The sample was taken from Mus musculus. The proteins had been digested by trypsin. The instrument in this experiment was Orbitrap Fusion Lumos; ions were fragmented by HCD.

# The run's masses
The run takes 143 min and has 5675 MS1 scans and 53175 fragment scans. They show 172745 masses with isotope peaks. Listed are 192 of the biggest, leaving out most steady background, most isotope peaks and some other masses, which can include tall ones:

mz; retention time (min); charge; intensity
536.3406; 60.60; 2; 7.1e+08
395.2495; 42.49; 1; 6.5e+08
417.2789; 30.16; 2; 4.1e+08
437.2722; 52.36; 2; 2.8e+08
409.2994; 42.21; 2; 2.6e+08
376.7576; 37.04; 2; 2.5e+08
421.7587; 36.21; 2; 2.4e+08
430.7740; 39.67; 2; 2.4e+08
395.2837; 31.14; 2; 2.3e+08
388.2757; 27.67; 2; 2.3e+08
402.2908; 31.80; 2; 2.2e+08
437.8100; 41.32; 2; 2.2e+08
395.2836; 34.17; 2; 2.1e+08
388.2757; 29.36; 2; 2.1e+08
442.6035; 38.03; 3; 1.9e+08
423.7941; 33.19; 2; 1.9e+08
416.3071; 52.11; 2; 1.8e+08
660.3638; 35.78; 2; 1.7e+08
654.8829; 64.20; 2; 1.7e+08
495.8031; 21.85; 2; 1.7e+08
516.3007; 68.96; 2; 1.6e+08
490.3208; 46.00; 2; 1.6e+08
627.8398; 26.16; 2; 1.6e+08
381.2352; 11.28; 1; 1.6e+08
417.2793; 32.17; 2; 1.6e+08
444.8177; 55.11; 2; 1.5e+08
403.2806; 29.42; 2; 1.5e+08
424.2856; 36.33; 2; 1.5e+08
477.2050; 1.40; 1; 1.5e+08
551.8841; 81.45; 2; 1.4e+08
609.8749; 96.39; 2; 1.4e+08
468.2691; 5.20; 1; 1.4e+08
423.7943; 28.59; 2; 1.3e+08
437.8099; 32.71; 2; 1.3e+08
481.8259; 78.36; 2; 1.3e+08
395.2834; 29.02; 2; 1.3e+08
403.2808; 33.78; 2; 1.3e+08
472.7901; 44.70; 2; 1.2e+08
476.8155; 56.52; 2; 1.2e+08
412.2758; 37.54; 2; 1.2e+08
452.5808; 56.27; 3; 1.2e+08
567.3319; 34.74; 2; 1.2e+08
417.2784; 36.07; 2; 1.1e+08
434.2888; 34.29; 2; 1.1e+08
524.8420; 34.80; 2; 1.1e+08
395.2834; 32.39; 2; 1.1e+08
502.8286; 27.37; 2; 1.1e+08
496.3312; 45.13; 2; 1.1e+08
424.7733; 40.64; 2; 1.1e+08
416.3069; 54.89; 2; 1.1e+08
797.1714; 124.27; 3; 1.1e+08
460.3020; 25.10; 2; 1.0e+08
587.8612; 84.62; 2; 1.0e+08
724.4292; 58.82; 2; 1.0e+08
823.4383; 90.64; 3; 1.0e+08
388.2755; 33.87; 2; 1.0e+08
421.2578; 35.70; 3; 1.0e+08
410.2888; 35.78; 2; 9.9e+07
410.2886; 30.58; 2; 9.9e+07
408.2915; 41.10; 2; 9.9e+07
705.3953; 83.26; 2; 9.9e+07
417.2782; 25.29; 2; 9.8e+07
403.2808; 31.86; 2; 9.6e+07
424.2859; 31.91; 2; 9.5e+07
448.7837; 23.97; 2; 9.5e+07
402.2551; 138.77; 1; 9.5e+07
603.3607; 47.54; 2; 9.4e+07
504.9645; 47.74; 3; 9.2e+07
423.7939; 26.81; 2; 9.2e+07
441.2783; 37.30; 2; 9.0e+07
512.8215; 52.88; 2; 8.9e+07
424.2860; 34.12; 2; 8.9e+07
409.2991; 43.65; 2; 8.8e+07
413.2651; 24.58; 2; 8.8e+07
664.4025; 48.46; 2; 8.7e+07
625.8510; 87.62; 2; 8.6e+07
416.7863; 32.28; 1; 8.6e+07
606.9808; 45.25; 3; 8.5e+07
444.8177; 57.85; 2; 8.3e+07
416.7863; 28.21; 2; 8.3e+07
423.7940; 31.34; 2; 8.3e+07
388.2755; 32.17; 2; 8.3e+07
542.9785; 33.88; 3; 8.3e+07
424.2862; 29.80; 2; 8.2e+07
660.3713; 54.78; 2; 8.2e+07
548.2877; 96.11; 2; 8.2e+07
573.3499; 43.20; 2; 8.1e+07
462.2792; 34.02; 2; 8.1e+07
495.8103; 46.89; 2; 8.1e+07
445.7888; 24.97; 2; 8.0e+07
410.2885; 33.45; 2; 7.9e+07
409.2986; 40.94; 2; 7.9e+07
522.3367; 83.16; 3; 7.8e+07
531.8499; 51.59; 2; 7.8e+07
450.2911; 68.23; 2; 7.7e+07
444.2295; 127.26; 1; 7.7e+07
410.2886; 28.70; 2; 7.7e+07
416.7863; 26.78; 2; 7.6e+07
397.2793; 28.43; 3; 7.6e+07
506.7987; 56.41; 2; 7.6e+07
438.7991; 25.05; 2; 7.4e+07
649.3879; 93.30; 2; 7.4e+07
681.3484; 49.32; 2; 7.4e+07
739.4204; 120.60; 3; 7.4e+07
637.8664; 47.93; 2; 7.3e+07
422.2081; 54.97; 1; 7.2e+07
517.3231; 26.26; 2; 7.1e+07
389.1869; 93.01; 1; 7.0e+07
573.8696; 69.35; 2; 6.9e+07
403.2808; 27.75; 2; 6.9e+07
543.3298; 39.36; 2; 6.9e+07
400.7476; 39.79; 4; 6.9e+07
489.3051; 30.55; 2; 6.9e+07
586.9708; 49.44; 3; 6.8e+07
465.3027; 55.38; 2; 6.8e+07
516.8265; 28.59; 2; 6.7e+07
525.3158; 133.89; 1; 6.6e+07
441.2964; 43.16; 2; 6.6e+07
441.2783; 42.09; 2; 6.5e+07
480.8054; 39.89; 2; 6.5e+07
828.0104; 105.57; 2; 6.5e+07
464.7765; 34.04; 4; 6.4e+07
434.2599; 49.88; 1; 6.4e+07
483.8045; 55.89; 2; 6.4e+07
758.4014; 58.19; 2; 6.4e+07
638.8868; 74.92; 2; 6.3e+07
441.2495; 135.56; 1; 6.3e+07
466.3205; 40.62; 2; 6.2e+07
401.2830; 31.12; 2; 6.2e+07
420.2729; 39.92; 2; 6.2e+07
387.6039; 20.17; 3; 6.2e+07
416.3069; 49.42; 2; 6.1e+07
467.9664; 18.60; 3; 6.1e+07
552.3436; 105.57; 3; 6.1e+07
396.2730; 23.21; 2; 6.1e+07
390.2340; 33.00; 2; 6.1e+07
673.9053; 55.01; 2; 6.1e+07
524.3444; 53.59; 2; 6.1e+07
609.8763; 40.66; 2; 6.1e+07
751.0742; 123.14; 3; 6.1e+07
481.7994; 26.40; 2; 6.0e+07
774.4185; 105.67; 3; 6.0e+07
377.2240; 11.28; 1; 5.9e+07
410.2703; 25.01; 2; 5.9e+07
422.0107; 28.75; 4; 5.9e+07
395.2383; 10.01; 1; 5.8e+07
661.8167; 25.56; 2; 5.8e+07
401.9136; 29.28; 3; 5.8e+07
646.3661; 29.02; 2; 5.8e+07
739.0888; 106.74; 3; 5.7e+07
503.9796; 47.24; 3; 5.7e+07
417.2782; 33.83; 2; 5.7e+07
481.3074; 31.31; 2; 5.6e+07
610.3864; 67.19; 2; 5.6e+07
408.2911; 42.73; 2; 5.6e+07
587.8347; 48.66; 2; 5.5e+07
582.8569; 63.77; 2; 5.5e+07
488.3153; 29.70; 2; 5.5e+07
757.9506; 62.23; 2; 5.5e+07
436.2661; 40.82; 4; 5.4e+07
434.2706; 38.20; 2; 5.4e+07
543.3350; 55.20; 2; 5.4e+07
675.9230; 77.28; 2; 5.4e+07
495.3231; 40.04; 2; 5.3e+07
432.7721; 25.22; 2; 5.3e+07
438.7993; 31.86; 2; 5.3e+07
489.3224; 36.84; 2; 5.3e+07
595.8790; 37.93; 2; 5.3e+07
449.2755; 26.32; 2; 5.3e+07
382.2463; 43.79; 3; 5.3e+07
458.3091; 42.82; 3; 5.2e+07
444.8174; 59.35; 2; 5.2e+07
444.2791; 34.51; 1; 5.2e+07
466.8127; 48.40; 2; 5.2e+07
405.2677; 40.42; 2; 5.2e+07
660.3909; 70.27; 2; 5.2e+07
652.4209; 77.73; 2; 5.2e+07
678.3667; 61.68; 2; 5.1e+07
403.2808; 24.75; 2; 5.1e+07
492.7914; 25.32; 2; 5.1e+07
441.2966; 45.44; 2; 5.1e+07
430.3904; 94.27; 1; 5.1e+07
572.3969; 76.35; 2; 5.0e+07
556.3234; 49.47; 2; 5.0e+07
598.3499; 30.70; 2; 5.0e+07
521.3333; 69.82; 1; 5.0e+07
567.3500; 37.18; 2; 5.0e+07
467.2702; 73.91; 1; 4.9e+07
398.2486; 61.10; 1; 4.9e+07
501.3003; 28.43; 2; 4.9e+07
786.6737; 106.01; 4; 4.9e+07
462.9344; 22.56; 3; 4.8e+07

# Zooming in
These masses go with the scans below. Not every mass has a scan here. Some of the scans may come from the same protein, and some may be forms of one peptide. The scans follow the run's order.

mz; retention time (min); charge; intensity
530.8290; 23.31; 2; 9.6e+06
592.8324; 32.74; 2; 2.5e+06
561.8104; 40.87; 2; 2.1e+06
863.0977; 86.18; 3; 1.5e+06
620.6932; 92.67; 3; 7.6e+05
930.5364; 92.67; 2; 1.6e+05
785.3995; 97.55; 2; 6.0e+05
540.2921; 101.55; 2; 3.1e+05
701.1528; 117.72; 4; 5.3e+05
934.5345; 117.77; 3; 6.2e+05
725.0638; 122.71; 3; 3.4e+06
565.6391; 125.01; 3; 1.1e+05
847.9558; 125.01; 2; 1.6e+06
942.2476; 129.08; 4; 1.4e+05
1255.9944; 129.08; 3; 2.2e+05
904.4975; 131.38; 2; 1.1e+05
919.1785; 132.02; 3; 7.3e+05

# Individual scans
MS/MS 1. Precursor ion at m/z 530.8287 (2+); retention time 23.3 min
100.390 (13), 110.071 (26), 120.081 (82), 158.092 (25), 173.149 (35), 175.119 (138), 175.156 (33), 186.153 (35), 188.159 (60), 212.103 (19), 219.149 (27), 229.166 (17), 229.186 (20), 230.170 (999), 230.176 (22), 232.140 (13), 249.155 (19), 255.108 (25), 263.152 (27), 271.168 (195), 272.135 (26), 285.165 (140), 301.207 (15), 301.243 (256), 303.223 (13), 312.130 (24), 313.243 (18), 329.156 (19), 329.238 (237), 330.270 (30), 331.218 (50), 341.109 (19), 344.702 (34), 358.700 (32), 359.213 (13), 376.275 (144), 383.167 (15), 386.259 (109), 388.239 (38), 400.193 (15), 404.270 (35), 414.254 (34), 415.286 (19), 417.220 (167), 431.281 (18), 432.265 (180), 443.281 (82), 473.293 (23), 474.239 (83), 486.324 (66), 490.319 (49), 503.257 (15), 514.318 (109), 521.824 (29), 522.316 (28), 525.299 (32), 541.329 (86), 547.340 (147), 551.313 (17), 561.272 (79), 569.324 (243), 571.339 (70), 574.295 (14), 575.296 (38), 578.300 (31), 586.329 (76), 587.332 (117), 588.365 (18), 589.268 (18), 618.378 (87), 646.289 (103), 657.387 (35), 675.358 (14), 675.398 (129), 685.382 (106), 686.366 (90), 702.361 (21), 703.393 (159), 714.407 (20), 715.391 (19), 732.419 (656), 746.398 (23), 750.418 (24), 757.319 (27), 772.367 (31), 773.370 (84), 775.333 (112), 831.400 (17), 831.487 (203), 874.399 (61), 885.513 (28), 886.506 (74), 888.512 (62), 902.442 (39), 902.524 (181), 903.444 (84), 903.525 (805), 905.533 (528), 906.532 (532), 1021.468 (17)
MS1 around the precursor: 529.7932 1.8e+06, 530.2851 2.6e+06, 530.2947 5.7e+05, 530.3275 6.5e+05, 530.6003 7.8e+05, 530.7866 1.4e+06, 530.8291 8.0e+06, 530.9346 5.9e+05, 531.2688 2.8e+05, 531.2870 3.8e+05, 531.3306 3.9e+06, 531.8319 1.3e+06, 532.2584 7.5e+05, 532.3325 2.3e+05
Top candidate: [TMT6plex]-VGGAGNK[TMT6plex] (0.99)
Marked peaks:
ion	m/z
intact tag	230.170
a1	301.243
b1	329.238
y1	376.275
b2	386.259
a3	415.286
b3	443.281
y2-NH3	473.293
a4	486.324
y2	490.319
b4	514.318
precursor-H2O^2	521.824
precursor-NH3^2	522.316
y3	547.340
b5	571.339
y4	618.378
a6	657.387
y5	675.398
b6	685.382
y6-NH3	715.391
y6	732.419

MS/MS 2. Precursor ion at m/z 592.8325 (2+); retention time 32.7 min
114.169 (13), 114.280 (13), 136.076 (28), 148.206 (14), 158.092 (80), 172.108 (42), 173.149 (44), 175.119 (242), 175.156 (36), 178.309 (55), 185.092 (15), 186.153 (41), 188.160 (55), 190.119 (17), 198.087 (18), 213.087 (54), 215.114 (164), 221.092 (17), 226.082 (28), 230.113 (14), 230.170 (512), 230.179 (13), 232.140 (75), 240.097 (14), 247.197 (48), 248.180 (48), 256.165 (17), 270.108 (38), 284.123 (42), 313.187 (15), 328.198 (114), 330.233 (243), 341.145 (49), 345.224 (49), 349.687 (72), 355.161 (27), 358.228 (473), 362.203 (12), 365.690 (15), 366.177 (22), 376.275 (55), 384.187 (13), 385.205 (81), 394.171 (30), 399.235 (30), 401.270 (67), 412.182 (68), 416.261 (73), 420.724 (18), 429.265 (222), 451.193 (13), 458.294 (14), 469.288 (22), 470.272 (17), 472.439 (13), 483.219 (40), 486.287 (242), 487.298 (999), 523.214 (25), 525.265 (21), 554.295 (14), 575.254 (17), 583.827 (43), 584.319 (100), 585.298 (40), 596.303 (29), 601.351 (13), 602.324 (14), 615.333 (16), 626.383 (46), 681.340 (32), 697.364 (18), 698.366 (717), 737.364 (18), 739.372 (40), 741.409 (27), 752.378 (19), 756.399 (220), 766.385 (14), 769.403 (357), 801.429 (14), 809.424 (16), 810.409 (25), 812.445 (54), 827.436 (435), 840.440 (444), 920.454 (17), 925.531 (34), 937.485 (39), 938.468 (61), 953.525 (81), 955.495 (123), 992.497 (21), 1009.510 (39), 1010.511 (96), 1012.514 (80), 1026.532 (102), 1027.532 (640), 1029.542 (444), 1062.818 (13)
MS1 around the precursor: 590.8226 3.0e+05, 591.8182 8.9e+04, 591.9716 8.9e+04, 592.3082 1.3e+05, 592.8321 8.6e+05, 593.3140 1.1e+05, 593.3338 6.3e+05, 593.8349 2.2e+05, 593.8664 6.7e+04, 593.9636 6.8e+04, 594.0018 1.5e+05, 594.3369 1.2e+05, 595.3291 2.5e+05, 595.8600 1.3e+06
Top candidate: [TMT6plex]-QAGPDAALGR (0.99)
Marked peaks:
ion	m/z
y1-NH3	158.092
y1	175.119
int(PD-CO)	185.092
int(PD)	213.087
y2-NH3	215.114
intact tag	230.170
y2	232.140
int(AAL)	256.165
int(GPD)	270.108
int(PDA)	284.123
int(AALG)	313.187
y3-NH3	328.198
a1	330.233
int(AGPD)	341.145
y3	345.224
int(PDAA)	355.161
b1	358.228
y4-NH3	399.235
a2	401.270
y4	416.261
b2	429.265
a3	458.294
y5-NH3	470.272
b3	486.287
y5	487.298
int(PDAALG)	525.265
precursor-H2O^2	583.827
precursor-NH3^2	584.319
y6-NH3	585.298
y6	602.324
b5-NH3	681.340
b5	698.366
y8-NH3	739.372
a6	741.409
b6-NH3	752.378
y8	756.399
b6	769.403
y9-H2O	809.424
y9-NH3	810.409
a7	812.445
y9	827.436
b7	840.440
a8	925.531
b8	953.525

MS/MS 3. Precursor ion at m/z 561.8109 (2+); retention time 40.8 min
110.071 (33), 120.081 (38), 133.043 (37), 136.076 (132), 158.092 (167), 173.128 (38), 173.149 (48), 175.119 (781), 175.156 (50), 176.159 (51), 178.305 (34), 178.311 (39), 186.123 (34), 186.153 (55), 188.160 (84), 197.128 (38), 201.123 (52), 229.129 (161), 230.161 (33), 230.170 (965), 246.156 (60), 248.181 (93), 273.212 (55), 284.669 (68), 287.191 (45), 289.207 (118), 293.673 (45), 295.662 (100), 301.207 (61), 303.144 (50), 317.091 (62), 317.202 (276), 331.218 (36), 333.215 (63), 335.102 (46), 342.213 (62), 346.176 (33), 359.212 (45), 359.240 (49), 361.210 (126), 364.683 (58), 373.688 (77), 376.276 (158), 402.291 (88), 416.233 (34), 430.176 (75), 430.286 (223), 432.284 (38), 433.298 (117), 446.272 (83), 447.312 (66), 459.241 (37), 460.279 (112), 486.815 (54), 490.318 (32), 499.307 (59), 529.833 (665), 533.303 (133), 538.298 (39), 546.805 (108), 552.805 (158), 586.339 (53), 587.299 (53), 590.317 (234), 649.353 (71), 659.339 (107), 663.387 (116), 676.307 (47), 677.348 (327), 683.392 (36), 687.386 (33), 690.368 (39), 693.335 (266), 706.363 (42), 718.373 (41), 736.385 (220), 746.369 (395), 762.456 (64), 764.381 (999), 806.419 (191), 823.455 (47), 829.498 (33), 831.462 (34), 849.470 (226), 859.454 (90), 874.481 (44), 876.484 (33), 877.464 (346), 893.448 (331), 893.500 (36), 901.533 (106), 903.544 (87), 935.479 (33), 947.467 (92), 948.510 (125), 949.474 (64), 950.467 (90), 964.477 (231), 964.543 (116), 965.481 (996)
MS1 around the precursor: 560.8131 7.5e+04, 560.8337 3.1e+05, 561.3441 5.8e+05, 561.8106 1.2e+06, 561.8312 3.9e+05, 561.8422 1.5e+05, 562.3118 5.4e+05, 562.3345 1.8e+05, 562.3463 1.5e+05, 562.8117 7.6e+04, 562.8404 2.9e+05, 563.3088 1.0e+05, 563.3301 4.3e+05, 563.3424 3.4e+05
Top candidate: [TMT6plex]-SIC[Carbamidomethyl]SSLAR (0.99)
Marked peaks:
ion	m/z
immonium C(cam)	133.043
y1-NH3	158.092
int(SL-CO)	173.128
y1	175.119
int(SL)	201.123
y2-NH3	229.129
intact tag	230.170
y2	246.156
a1	289.207
int(C[Carbamidomethyl]SS-H2O)	317.091
b1	317.202
int(C[Carbamidomethyl]SS)	335.102
y3-NH3	342.213
y3	359.240
a2	402.291
b2	430.286
y4	446.272
y5	533.303
precursor-H2O^2	552.805
b3	590.317
a4	649.353
b4-H2O	659.339
y6-NH3	676.307
b4	677.348
y6	693.335
a5	736.385
b5-H2O	746.369
b5	764.381
y7	806.419
a6	849.470
b6-H2O	859.454
b6	877.464
b7	948.510

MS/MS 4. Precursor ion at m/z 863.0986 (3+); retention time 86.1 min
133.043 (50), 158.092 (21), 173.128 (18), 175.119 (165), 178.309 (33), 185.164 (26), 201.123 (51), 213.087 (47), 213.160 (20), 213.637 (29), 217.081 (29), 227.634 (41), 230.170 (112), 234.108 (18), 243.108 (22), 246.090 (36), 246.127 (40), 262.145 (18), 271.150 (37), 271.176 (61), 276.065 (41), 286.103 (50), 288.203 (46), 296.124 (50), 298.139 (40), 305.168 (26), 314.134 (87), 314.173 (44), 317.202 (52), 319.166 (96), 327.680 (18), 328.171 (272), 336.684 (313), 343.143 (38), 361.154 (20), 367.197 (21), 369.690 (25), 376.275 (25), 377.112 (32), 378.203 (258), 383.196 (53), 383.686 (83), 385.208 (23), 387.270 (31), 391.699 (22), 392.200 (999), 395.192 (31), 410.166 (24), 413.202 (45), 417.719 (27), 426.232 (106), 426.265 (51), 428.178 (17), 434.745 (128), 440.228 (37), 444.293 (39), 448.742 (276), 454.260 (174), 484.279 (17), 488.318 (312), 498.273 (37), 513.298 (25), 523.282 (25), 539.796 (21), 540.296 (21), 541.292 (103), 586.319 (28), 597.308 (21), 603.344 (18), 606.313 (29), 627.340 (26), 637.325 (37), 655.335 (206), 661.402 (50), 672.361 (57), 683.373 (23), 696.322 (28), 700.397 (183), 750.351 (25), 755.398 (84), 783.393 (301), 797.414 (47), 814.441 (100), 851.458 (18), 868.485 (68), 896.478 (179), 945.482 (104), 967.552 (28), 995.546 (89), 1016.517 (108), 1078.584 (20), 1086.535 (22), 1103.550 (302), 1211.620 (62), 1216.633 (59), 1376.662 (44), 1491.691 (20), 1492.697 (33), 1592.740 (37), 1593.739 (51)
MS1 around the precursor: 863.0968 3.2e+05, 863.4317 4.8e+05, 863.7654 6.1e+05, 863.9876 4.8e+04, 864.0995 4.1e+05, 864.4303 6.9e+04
Top candidate: [TMT6plex]-SHSNQLVTDC[Carbamidomethyl]ISAMNPDTVLR (0.99)
Marked peaks:
ion	m/z
immonium C(cam)	133.043
y1-NH3	158.092
int(VT-CO)	173.128
y1	175.119
int(LV-CO)	185.164
int(VT)	201.123
int(PD)	213.087
int(LV)	213.160
int(TD)	217.081
b2^2	227.634
intact tag	230.170
int(NQ)	243.108
int(MN)	246.090
b3-H2O^2	262.145
b3^2	271.150
y2-NH3	271.176
int(DC[Carbamidomethyl])	276.065
y2	288.203
int(PDT-H2O)	296.124
int(PDT)	314.134
b1	317.202
b4-H2O^2	319.166
b4^2	328.171
int(MNP)	343.143
int(C[Carbamidomethyl]IS)	361.154
int(TDC[Carbamidomethyl])	377.112
b5-H2O^2	383.196
b5-NH3^2	383.686
y3	387.270
b5^2	392.200
int(PDTV)	413.202
a2	426.265
int(NPDT)	428.178
b6-NH3^2	440.228
b6^2	448.742
b2	454.260
y4	488.318
b7^2	498.273
a3	513.298
b3-H2O	523.282
b8-H2O^2	539.796
b8-H2O^2 isotope	540.296
b3	541.292
y5-NH3	586.319
b9-H2O^2	597.308
y5	603.344
b9^2	606.313
a4	627.340
b4-H2O	637.325
b4	655.335
y6-NH3	683.373
y6	700.397
a5	755.398
b5	783.393
y7-NH3	797.414
y7	814.441
a6	868.485
b6	896.478
y8	945.482
a7	967.552
b7	995.546
y9	1016.517
b8-H2O	1078.584
y10	1103.550
b9	1211.620
y11	1216.633
y12	1376.662
y13	1491.691
y13 isotope	1492.697
y14	1592.740
y14 isotope	1593.739

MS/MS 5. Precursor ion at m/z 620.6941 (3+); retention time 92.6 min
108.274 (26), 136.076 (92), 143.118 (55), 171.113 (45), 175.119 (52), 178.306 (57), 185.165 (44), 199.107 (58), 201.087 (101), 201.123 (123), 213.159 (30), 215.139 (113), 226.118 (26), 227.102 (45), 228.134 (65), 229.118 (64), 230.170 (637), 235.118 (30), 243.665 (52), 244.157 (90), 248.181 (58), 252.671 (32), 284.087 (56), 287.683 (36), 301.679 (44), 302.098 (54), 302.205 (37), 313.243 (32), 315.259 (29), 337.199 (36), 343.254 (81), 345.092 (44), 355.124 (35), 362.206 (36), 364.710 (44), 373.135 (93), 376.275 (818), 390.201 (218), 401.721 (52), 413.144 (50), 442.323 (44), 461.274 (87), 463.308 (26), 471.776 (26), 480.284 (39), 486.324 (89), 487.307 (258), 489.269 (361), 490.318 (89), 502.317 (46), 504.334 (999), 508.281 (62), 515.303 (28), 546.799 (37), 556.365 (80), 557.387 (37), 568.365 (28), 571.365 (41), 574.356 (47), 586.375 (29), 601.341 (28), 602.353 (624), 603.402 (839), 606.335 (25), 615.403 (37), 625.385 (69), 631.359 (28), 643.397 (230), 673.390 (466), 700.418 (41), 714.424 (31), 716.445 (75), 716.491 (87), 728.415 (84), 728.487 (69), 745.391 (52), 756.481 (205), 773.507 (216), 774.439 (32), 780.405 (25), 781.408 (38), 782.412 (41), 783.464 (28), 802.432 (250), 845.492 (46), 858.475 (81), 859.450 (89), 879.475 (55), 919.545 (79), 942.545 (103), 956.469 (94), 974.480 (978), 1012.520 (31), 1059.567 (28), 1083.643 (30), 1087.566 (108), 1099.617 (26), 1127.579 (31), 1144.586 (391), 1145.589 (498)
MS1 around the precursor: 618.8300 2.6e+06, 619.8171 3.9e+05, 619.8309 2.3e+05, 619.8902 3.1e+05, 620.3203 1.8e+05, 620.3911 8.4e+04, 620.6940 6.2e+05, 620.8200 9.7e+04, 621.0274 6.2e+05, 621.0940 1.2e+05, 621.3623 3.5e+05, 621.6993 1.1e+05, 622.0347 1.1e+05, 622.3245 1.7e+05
Top candidate: [TMT6plex]-C[Carbamidomethyl]VIAEGDLGIVQK[TMT6plex] (0.99)
Marked peaks:
ion	m/z
int(LG-CO)	143.118
int(LG)	171.113
int(VI-CO)	185.165
int(AE)	201.087
int(DL-CO)	201.123
int(VI)	213.159
int(VQ)	228.134
int(DL)	229.118
intact tag	230.170
y2-NH3^2	244.157
y2^2	252.671
int(EGD-H2O)	284.087
int(EGD)	302.098
y3^2	302.205
a1	362.206
int(AEGD)	373.135
y1	376.275
b1	390.201
a2	461.274
y2-H2O	486.324
y2-NH3	487.307
b2	489.269
y2	504.334
a3	574.356
y3-NH3	586.375
b3	602.353
y3	603.402
b4	673.390
y4	716.491
y5-NH3	756.481
y5	773.507
a5	774.439
b5	802.432
b6	859.450
b7-H2O	956.469
b7	974.480
a8	1059.567
b8	1087.566
b9	1144.586
b9 isotope	1145.589

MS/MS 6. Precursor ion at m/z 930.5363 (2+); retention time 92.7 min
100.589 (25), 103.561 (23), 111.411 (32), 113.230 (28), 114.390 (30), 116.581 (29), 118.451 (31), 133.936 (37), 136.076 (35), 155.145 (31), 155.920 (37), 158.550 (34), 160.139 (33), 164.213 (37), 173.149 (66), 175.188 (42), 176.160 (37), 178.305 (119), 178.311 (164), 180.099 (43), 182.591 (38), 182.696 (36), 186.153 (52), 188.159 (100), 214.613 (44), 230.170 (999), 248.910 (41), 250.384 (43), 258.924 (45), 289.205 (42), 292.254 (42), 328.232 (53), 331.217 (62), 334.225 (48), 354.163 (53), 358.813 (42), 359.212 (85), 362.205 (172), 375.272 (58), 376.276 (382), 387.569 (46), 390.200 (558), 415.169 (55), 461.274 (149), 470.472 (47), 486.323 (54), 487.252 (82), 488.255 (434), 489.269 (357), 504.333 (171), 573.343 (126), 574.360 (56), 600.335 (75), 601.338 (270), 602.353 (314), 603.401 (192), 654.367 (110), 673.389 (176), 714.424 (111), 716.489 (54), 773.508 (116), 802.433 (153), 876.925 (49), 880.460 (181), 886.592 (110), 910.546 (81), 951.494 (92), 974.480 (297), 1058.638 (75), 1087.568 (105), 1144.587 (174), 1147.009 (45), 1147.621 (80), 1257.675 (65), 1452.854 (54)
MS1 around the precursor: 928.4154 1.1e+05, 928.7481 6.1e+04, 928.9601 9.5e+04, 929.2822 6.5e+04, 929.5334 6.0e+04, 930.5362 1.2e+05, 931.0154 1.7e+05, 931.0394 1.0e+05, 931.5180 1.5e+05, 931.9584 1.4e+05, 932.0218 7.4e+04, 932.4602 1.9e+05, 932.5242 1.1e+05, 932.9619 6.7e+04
The same neutral mass as scan 5, at another charge and at about the same time. The peaks in common include scan 5's b7, b8, b9, y1, y2, y3, y4 and y5.
Top candidate: [TMT6plex]-C[Carbamidomethyl]VIAEGDLGIVQK[TMT6plex] (0.99)
Marked peaks:
ion	m/z
intact tag	230.170
a1	362.205
y1	376.276
b1	390.200
a2	461.274
y2-H2O	486.323
b2	489.269
y2	504.333
a3	574.360
b3	602.353
y3	603.401
b4	673.389
y4	716.489
y5	773.508
b5	802.433
y6	886.592
b7	974.480
y8	1058.638
b8	1087.568
b9	1144.587
b10	1257.675
y12-H2O	1452.854
Apparently also in the isolation window: [TMT6plex]-EEIIPVAPEYDK[TMT6plex], 2+, precursor 931.02. Ions: b2 488.255, b3 601.338, y3 654.367, b4 714.424, y5 880.460, b6 910.546, y6 951.494, y8 1147.621

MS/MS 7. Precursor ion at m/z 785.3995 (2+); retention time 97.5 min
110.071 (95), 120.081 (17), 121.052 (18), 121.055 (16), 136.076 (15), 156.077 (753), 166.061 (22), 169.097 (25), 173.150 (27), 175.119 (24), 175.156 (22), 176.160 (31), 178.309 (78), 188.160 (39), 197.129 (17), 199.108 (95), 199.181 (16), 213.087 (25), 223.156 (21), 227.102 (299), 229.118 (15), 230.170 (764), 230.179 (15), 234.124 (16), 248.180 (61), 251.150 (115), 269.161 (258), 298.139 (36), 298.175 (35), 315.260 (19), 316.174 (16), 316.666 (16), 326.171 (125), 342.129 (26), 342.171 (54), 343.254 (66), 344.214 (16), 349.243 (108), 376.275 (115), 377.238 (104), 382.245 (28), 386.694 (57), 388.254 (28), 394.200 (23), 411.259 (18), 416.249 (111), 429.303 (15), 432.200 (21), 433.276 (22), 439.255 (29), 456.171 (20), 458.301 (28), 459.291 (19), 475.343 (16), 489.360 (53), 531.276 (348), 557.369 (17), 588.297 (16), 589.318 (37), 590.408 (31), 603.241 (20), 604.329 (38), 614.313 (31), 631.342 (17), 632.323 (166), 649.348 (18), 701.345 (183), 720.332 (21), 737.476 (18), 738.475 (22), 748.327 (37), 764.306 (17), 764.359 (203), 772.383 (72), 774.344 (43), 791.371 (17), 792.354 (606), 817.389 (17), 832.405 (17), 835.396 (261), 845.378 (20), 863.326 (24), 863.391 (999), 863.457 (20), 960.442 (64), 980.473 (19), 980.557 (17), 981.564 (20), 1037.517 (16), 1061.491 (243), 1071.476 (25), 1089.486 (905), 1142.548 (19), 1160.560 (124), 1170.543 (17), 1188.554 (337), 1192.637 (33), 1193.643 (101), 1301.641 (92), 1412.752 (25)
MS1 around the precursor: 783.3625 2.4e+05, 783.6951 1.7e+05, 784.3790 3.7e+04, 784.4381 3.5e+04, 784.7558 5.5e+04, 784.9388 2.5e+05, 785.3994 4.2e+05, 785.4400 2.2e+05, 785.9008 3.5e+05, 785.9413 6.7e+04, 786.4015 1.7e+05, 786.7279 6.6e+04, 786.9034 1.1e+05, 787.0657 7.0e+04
Top candidate: [TMT6plex]-WDTC[Carbamidomethyl]APEVILH (0.99)
Marked peaks:
ion	m/z
immonium H	110.071
y1	156.077
int(AP)	169.097
int(PE-CO)	199.108
int(PE)	227.102
int(EV)	229.118
intact tag	230.170
y2-H2O	251.150
y2	269.161
int(APE)	298.139
int(PEV)	326.171
y3	382.245
a1	388.254
b1	416.249
int(PEVI)	439.255
b2	531.276
a3	604.329
b3-H2O	614.313
b3	632.323
a4	764.359
b4-H2O	774.344
b4	792.354
a5	835.396
b5-H2O	845.378
b5	863.391
b6	960.442
a7	1061.491
b7-H2O	1071.476
b7	1089.486
a8	1160.560
b8-H2O	1170.543
b8	1188.554
b9	1301.641

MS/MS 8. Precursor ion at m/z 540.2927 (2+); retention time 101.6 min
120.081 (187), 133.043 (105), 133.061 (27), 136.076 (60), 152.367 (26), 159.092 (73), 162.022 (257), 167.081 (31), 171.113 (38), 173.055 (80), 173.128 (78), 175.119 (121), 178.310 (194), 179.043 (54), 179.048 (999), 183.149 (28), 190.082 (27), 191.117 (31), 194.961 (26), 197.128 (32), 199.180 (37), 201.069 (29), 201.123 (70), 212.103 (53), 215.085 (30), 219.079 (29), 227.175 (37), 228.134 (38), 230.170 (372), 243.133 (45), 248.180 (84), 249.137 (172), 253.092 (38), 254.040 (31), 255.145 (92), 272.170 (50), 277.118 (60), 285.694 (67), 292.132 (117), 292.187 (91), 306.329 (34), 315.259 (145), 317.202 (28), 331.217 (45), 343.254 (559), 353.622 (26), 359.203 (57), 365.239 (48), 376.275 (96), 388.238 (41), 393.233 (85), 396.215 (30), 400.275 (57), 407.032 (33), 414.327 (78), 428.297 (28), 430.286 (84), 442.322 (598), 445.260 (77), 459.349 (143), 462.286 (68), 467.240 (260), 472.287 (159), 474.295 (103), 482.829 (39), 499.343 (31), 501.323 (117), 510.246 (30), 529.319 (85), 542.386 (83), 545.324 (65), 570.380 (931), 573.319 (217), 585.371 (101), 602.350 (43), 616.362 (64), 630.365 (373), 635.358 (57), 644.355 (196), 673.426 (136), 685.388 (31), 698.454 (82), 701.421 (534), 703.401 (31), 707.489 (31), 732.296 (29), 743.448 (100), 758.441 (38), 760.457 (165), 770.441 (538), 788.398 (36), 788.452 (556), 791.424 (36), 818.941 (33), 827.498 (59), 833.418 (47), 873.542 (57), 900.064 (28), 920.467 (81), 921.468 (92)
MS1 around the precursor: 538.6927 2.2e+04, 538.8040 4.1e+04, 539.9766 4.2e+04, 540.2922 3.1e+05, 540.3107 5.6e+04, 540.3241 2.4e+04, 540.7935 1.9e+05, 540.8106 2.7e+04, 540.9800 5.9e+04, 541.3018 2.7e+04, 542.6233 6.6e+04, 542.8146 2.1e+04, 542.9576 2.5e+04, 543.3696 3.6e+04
Top candidate: [TMT6plex]-LVQMSIC[Carbamidomethyl] (0.98)
Marked peaks:
ion	m/z
immonium C(cam)	133.043
int(SI-CO)	173.128
y1	179.048
int(MS-H2O)	201.069
int(SI)	201.123
int(MS)	219.079
int(VQ)	228.134
intact tag	230.170
y2	292.132
a1	315.259
b1	343.254
a2	414.327
b2	442.322
a3	542.386
b3	570.380
a4	673.426
b4	701.421
a5	760.457
b5-H2O	770.441
b5	788.452

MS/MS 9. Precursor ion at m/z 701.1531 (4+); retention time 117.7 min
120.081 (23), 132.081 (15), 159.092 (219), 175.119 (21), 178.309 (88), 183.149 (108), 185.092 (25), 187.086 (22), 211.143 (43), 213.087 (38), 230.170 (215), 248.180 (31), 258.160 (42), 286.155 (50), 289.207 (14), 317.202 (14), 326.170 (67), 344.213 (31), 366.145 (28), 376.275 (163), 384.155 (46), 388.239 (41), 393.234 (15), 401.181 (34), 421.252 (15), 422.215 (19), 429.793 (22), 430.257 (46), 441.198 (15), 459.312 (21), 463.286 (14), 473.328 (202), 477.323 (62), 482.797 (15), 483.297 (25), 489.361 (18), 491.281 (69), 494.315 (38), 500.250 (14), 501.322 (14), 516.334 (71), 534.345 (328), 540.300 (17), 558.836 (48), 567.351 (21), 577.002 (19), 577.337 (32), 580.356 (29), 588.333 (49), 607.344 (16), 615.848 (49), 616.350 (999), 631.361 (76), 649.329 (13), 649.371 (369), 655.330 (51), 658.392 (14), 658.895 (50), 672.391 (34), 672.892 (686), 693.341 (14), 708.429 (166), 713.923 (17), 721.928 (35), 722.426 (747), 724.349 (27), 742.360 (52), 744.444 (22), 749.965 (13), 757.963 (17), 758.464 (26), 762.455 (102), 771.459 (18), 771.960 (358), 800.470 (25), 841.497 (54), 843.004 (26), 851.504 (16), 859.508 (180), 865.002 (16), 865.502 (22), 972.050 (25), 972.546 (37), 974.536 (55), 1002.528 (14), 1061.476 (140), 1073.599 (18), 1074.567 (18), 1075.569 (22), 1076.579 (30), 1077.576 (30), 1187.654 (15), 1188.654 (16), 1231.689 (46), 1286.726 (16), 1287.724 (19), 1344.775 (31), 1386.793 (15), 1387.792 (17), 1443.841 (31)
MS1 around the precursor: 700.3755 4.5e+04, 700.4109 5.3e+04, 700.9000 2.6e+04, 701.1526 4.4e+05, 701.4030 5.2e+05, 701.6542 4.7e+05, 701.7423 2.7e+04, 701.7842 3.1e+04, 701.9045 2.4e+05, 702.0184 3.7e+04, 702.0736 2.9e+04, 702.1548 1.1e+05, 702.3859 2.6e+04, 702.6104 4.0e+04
Top candidate: [TMT6plex]-SAIK[TMT6plex]EEDLVVWVDPLDGTK[TMT6plex] (0.99)
Marked peaks:
ion	m/z
immonium W	159.092
int(PL-CO)	183.149
int(DP-CO)	185.092
int(PL)	211.143
int(DP)	213.087
intact tag	230.170
int(VW-CO)	258.160
int(VW)	286.155
a1	289.207
b1	317.202
int(DPL)	326.170
y1	376.275
b2	388.239
int(WVD)	401.181
y6-H2O^2	421.252
b4^2	429.793
y6^2	430.257
int(DPLD)	441.198
y2-H2O	459.312
a3	473.328
y2	477.323
b5^2	494.315
int(VWVD)	500.250
b3	501.322
y3-H2O	516.334
y3	534.345
b6^2	558.836
b7-H2O^2	607.344
b7^2	616.350
y4-H2O	631.361
y4	649.371
b8^2	672.892
b9^2	722.426
y5-H2O	744.444
y5	762.455
b10^2	771.960
y6-H2O	841.497
y6	859.508
b11^2	865.002
b11^2 isotope	865.502
b13^2	972.050
b13^2 isotope	972.546
y7	974.536
y8	1073.599
b7	1231.689
b8	1344.775
b9	1443.841

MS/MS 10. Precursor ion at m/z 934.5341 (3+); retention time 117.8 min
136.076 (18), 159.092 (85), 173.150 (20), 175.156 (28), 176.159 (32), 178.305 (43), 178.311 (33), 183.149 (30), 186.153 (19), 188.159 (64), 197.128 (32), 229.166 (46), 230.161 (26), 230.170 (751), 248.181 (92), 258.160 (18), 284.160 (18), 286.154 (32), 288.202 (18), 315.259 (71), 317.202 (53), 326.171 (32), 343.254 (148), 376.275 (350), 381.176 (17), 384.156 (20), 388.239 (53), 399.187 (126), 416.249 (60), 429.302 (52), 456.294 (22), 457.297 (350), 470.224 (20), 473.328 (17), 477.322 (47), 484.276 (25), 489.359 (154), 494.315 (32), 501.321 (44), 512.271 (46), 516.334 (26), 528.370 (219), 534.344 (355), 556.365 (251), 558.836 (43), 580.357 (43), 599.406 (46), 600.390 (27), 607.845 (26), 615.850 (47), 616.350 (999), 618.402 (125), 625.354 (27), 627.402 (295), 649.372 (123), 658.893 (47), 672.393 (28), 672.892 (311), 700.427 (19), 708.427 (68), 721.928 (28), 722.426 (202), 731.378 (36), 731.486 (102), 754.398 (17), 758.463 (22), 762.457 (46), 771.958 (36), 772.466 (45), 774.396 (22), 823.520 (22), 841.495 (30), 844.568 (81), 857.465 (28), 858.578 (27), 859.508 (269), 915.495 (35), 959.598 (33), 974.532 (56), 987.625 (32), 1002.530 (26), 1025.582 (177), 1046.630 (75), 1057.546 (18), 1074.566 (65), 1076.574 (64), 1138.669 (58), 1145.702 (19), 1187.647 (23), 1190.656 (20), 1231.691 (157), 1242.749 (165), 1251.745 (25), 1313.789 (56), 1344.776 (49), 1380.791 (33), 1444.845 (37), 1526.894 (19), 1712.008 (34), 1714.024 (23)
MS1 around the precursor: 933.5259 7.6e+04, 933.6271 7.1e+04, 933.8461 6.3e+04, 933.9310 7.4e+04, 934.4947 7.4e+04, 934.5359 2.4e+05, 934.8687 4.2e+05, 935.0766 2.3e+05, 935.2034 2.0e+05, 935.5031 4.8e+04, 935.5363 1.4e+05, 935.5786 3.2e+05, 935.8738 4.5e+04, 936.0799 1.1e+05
The same neutral mass as scan 9, in a different charge state and at about the same time. The peaks in common include that scan's b10^2, y1, y2, y3, y4, y5, y6 and y7.
Top candidate: [TMT6plex]-SAIK[TMT6plex]EEDLVVWVDPLDGTK[TMT6plex] (0.99)
Marked peaks:
ion	m/z
immonium W	159.092
y2-H2O^2	230.161
intact tag	230.170
int(VW-CO)	258.160
int(VW)	286.154
b1	317.202
int(DPL)	326.171
y1	376.275
b2	388.239
a3	473.328
y2	477.322
b5^2	494.315
b3	501.321
y3-H2O	516.334
y3	534.344
b6^2	558.836
int(IK[TMT6plex]E)	600.390
b7^2	616.350
y4	649.372
b8^2	672.892
b9^2	722.426
int(K[TMT6plex]EED)	731.378
y5	762.457
b10^2	771.958
b10^2 isotope	772.466
y6-H2O	841.495
b4	858.578
y6	859.508
y7	974.532
b5	987.625
b7	1231.691
b8	1344.776

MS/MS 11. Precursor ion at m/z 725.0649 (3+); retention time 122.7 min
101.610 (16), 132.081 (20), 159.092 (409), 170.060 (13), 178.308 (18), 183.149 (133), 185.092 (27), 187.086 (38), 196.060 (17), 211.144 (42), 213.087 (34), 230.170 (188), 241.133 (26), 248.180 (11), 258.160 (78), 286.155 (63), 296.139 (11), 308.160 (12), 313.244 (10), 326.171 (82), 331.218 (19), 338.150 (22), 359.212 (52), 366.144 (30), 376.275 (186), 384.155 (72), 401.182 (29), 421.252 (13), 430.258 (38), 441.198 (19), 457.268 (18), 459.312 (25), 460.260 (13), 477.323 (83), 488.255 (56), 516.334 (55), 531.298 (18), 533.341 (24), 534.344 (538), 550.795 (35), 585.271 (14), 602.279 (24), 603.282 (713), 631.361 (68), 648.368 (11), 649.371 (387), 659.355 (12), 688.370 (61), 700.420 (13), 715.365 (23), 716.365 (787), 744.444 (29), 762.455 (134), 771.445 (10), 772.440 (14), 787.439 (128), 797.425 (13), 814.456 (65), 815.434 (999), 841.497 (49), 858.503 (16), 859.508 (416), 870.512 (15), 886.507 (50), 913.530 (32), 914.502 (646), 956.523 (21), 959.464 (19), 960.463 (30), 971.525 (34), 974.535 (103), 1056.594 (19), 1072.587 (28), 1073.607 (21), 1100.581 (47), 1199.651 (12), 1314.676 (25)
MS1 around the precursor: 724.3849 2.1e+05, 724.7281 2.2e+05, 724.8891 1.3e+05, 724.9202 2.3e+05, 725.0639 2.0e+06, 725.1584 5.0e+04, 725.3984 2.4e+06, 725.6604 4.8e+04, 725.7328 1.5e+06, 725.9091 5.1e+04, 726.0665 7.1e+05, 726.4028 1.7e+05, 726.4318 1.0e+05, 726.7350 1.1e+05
Relative to scan 10, the neutral mass is about 628.41 Da lighter. Recurring here: scan 10's y1, y2, y3, y4, y5, y6 and y7. Shifted by that mass: scan 10's b5 to 359.212 (b1 here), b7 to 603.282 (b3 here), b8 to 716.365 (b4 here).
Top candidate: [TMT6plex]-EEDLVVWVDPLDGTK[TMT6plex] (0.99)
Marked peaks:
ion	m/z
immonium W	159.092
int(PL-CO)	183.149
int(DP-CO)	185.092
int(PL)	211.144
int(DP)	213.087
intact tag	230.170
int(VW-CO)	258.160
int(VW)	286.155
int(DPL)	326.171
a1	331.218
b1	359.212
y1	376.275
int(WVD)	401.182
y6-H2O^2	421.252
y6^2	430.258
int(DPLD)	441.198
y2-H2O	459.312
a2	460.260
y2	477.323
b2	488.255
y3-H2O	516.334
y3	534.344
b3-H2O	585.271
b3	603.282
y4-H2O	631.361
y4	649.371
a4	688.370
b4	716.365
y5-H2O	744.444
y5	762.455
a5	787.439
b5-H2O	797.425
b5	815.434
y6-H2O	841.497
y6	859.508
a6	886.507
b6	914.502
y7-H2O	956.523
y7	974.535
a7	1072.587
y8	1073.607
b7	1100.581
b8	1199.651
b9	1314.676

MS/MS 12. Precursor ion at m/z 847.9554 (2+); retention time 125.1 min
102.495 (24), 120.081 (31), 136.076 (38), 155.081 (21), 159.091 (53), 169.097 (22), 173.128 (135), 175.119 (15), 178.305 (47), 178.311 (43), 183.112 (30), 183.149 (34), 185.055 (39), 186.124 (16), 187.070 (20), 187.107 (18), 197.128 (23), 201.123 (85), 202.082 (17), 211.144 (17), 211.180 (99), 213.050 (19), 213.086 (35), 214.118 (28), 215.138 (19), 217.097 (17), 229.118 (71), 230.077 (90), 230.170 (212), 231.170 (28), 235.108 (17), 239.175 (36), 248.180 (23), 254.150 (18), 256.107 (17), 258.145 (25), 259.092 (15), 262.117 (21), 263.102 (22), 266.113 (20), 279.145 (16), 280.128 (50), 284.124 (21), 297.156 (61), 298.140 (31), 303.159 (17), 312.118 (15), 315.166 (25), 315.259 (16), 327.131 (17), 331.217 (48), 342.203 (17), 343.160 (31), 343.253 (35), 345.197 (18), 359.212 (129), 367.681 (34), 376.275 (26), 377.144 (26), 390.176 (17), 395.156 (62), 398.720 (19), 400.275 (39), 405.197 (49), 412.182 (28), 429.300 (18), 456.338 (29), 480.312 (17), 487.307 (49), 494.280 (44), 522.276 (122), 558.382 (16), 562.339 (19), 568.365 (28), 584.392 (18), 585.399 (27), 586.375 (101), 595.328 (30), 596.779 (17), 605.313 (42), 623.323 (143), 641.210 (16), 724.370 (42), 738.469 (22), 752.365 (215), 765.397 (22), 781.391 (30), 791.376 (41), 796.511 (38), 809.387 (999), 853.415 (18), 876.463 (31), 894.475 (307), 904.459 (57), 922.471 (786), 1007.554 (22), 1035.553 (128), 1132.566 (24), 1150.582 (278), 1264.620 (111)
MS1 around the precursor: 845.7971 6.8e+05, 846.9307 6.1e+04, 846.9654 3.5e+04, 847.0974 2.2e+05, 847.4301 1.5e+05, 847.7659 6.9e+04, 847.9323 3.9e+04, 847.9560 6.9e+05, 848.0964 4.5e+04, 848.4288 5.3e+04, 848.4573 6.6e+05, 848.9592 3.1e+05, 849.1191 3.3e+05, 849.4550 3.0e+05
Top candidate: [TMT6plex]-EYTEGLLDNVTVL (0.99)
Marked peaks:
ion	m/z
immonium Y	136.076
int(VT-CO)	173.128
int(VT-H2O)	183.112
int(NV-CO)	186.124
int(EG)	187.070
int(VT)	201.123
int(DN-CO)	202.082
int(NV)	214.118
int(LD)	229.118
int(DN)	230.077
intact tag	230.170
y2	231.170
int(NVT-H2O)	297.156
int(NVT)	315.166
a1	331.217
int(LLD)	342.203
int(LDN)	343.160
b1	359.212
a2	494.280
b2	522.276
a3	595.328
b3-H2O	605.313
b3	623.323
a4	724.370
b4	752.365
a5	781.391
b5-H2O	791.376
b5	809.387
a6	894.475
b6-H2O	904.459
b6	922.471
a7	1007.554
b7	1035.553
b8-H2O	1132.566
b8	1150.582
b9	1264.620

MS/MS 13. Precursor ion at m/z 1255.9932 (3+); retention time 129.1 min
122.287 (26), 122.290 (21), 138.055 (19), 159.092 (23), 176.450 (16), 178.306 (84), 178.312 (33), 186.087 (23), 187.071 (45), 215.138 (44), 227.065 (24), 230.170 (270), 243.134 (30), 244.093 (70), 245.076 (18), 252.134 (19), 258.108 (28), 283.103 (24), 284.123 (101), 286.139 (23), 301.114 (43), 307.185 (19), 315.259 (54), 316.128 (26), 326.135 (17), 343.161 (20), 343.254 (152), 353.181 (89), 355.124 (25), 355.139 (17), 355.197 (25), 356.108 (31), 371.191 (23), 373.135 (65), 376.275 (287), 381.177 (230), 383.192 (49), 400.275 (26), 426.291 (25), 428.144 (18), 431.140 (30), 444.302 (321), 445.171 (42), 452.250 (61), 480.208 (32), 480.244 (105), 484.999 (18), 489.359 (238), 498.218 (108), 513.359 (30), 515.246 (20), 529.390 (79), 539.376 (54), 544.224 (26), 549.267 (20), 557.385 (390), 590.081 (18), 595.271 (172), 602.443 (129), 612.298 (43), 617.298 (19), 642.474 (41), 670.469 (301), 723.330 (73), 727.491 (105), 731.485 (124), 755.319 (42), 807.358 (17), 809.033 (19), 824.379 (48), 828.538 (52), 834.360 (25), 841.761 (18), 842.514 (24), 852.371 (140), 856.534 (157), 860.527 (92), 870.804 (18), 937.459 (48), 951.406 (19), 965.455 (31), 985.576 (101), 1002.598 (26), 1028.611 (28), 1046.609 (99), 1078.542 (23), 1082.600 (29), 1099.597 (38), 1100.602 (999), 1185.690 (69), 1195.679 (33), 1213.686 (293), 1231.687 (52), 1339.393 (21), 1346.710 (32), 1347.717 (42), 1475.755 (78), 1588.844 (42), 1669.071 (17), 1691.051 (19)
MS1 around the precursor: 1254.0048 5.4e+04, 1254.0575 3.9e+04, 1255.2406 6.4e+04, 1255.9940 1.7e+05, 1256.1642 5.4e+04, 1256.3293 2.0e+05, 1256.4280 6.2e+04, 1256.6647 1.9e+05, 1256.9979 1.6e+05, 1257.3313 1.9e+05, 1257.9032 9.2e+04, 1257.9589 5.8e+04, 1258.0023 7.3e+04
Top candidate: [TMT6plex]-LTIIGEEDLPPGEVDQELIEDGQWEEILK[TMT6plex] (0.99)
Marked peaks:
ion	m/z
immonium W	159.092
int(GQ)	186.087
int(GE)	187.071
int(TI)	215.138
int(ED-H2O)	227.065
intact tag	230.170
int(EL)	243.134
int(DQ)	244.093
int(ED)	245.076
int(PPG)	252.134
int(QE)	258.108
int(PGE)	284.123
int(GEV)	286.139
int(DGQ)	301.114
a1	315.259
int(WE)	316.128
int(VDQ)	343.161
b1	343.254
int(QEL-H2O)	353.181
int(DQE-H2O)	355.124
int(QEL)	371.191
int(DQE)	373.135
y1	376.275
int(PPGE)	381.177
int(PGEV)	383.192
b2-H2O	426.291
int(GEED)	431.140
b2	444.302
int(WEE)	445.171
int(PPGEV)	480.244
y2	489.359
int(PGEVD)	498.218
a3	529.390
b3-H2O	539.376
b3	557.385
int(PPGEVD)	595.271
y3	602.443
a4	642.474
b4	670.469
b5	727.491
y4	731.485
a6	828.538
y5-H2O	842.514
b6	856.534
y5	860.527
b7	985.576
y6	1046.609
y16-NH3^2	1078.542
b8-H2O	1082.600
b8	1100.602
a9	1185.690
b9-H2O	1195.679
b9	1213.686
y8	1231.687
y9	1346.710
y9 isotope	1347.717
y10	1475.755
y11	1588.844

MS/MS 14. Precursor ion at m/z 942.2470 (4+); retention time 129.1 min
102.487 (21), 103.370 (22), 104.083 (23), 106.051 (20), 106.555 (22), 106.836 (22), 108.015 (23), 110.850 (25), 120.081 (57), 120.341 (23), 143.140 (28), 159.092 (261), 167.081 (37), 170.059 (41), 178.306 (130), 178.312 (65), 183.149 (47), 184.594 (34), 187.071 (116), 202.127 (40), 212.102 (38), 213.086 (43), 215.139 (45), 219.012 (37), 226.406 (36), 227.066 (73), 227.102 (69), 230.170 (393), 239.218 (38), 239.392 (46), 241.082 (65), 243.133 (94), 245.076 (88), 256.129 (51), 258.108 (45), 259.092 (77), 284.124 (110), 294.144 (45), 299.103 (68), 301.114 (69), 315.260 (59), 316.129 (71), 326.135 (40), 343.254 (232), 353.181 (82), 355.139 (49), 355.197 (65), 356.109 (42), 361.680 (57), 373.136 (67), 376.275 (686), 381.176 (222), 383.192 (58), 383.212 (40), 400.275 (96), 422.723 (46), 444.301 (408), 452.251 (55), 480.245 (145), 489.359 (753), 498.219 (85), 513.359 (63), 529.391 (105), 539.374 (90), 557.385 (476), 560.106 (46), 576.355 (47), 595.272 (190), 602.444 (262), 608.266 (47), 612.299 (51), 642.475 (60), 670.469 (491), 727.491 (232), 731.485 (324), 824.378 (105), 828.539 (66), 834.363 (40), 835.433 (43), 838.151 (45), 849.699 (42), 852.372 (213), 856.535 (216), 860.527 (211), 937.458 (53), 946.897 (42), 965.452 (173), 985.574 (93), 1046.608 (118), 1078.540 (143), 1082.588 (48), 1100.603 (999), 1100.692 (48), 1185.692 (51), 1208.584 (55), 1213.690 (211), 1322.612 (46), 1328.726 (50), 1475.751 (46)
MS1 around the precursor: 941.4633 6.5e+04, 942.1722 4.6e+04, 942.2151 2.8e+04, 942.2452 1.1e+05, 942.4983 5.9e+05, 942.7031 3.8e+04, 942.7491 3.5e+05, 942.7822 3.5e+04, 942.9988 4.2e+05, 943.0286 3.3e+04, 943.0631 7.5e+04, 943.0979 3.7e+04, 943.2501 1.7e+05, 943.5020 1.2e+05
Same neutral mass as scan 13, in a different charge state and at about the same time. The peaks in common include scan 13's b9, y1, y2, y3, y4, y5, y6 and y10.
Top candidate: [TMT6plex]-LTIIGEEDLPPGEVDQELIEDGQWEEILK[TMT6plex] (0.99)
Marked peaks:
ion	m/z
immonium W	159.092
int(GE)	187.071
int(TI)	215.139
int(ED-H2O)	227.066
intact tag	230.170
int(EE-H2O)	241.082
int(EL)	243.133
int(ED)	245.076
int(QE)	258.108
int(EE)	259.092
int(PGE)	284.124
int(DGQ)	301.114
a1	315.260
int(WE)	316.129
b1	343.254
int(DQE)	373.136
y1	376.275
int(PPGE)	381.176
int(PGEV)	383.192
b2	444.301
int(PPGEV)	480.245
y2	489.359
int(PGEVD)	498.219
a3	529.391
b3-H2O	539.374
b3	557.385
int(PPGEVD)	595.272
y3	602.444
a4	642.475
b4	670.469
b5	727.491
y4	731.485
a6	828.539
b6	856.535
y5	860.527
b7	985.574
y6	1046.608
b8-H2O	1082.588
b8	1100.603
a9	1185.692
b9	1213.690
y10	1475.751

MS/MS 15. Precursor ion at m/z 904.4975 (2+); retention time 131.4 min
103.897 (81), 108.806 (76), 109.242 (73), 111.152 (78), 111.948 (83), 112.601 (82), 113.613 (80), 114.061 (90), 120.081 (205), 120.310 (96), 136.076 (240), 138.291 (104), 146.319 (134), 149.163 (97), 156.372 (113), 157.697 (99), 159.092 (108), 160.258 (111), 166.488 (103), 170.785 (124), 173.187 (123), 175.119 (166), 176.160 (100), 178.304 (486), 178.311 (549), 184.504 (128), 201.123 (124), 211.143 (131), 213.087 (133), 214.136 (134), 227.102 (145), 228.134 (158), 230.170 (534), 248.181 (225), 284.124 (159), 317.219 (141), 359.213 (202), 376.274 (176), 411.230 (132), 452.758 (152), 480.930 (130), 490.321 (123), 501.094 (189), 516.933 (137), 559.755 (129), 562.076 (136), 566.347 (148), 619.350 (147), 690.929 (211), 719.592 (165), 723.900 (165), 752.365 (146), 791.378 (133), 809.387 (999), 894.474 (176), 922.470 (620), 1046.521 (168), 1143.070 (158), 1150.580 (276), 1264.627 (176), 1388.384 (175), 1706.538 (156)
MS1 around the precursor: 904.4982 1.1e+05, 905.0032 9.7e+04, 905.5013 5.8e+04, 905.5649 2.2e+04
Compared with scan 12, the neutral mass is about 113.08 Da heavier. Recurring here: that scan's b1, b4, b5, b6, b8 and b9.
Top candidate: [TMT6plex]-EYTEGLLDNVTVLI (0.70)
Marked peaks:
ion	m/z
immonium Y	136.076
intact tag	230.170
b1	359.213
b4	752.365
b5-H2O	791.378
b5	809.387
a6	894.474
b6	922.470
b8	1150.580
b9	1264.627

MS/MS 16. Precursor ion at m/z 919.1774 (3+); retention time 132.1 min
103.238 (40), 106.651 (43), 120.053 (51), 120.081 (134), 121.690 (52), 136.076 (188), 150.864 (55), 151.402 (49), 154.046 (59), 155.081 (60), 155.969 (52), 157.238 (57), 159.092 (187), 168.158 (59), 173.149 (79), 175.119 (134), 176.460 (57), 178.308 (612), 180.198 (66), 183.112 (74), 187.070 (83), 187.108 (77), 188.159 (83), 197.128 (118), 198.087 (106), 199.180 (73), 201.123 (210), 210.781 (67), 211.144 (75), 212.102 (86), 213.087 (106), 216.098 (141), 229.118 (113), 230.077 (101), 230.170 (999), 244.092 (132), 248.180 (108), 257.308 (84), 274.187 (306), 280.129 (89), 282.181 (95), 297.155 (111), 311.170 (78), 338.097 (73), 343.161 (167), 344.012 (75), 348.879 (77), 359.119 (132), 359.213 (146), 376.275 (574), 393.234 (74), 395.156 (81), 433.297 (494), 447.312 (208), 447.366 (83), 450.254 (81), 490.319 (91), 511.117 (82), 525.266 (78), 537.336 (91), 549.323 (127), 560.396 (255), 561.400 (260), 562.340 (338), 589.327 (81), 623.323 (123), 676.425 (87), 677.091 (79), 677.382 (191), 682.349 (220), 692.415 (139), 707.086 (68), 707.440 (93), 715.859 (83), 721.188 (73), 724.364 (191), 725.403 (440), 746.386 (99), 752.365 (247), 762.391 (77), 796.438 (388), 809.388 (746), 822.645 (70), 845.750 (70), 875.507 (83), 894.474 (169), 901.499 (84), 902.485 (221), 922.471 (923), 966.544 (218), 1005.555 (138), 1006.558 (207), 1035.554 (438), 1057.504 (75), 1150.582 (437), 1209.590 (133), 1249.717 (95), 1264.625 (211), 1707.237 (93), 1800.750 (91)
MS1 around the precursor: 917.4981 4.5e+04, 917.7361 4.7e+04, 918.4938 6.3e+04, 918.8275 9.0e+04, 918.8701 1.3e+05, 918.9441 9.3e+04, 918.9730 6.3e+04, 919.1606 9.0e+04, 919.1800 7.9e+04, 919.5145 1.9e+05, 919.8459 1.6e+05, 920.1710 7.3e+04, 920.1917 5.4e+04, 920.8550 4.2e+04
Compared with scan 12, this peptide measures about 1060.61 Da heavier. Recurring here: that scan's b1, b3, b4, b5, b6, b7, b8 and b9.
Top candidate: [TMT6plex]-EYTEGLLDNVTVLIGIAYEGK[TMT6plex] (0.99)
Marked peaks:
ion	m/z
immonium Y	136.076
intact tag	230.170
int(LDN)	343.161
b1	359.213
y1	376.275
y2	433.297
y3	562.340
b3	623.323
y4	725.403
b4	752.365
y5	796.438
b5	809.388
a6	894.474
b6	922.471
y7	966.544
b7	1035.554
b8	1150.582
b9	1264.625
Apparently also in the isolation window: [TMT6plex]-YGVQLSQIQSVISGFEAQLSDVR, 3+, precursor 918.49. Ions: y1 175.119, y2 274.187, b2 450.254, b3 549.323, y5 589.327, b4 677.382, b7 1005.555

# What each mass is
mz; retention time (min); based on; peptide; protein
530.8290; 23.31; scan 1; [TMT6plex]-VGGAGNK[TMT6plex]; Bpnt1
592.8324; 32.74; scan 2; [TMT6plex]-QAGPDAALGR; Bpnt1
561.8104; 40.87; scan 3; [TMT6plex]-SIC[Carbamidomethyl]SSLAR; Bpnt1
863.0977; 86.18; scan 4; [TMT6plex]-SHSNQLVTDC[Carbamidomethyl]ISAMNPDTVLR; Bpnt1
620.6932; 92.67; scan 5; [TMT6plex]-C[Carbamidomethyl]VIAEGDLGIVQK[TMT6plex]; Bpnt1
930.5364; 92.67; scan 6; [TMT6plex]-C[Carbamidomethyl]VIAEGDLGIVQK[TMT6plex]; Bpnt1
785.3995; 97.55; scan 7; [TMT6plex]-WDTC[Carbamidomethyl]APEVILH; Bpnt1
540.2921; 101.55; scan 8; [TMT6plex]-LVQMSIC[Carbamidomethyl]; Bpnt1
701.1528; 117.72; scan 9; [TMT6plex]-SAIK[TMT6plex]EEDLVVWVDPLDGTK[TMT6plex]; Bpnt1
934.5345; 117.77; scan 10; [TMT6plex]-SAIK[TMT6plex]EEDLVVWVDPLDGTK[TMT6plex]; Bpnt1
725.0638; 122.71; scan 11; [TMT6plex]-EEDLVVWVDPLDGTK[TMT6plex]; Bpnt1
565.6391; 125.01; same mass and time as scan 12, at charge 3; [TMT6plex]-EYTEGLLDNVTVL; Bpnt1
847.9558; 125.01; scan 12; [TMT6plex]-EYTEGLLDNVTVL; Bpnt1
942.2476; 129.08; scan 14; [TMT6plex]-LTIIGEEDLPPGEVDQELIEDGQWEEILK[TMT6plex]; Bpnt1
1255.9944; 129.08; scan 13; [TMT6plex]-LTIIGEEDLPPGEVDQELIEDGQWEEILK[TMT6plex]; Bpnt1
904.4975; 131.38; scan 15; [TMT6plex]-EYTEGLLDNVTVLI (uncertain); Bpnt1, if the peptide is right
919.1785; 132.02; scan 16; [TMT6plex]-EYTEGLLDNVTVLIGIAYEGK[TMT6plex]; Bpnt1

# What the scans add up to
- Scans 1, 2, 3, 4, 5, 6, 7, 8, 9, 10, 11, 12, 13, 14 and 16: 12 peptides of 3'(2'),5'-bisphosphate nucleotidase 1 (Bpnt1, Q9Z0S1). These scans cover residues 28-40, 53-64, 69-97, 105-144, 158-167, 197-224 and 246-256 of its 308 residues. Scan 15 may belong here too.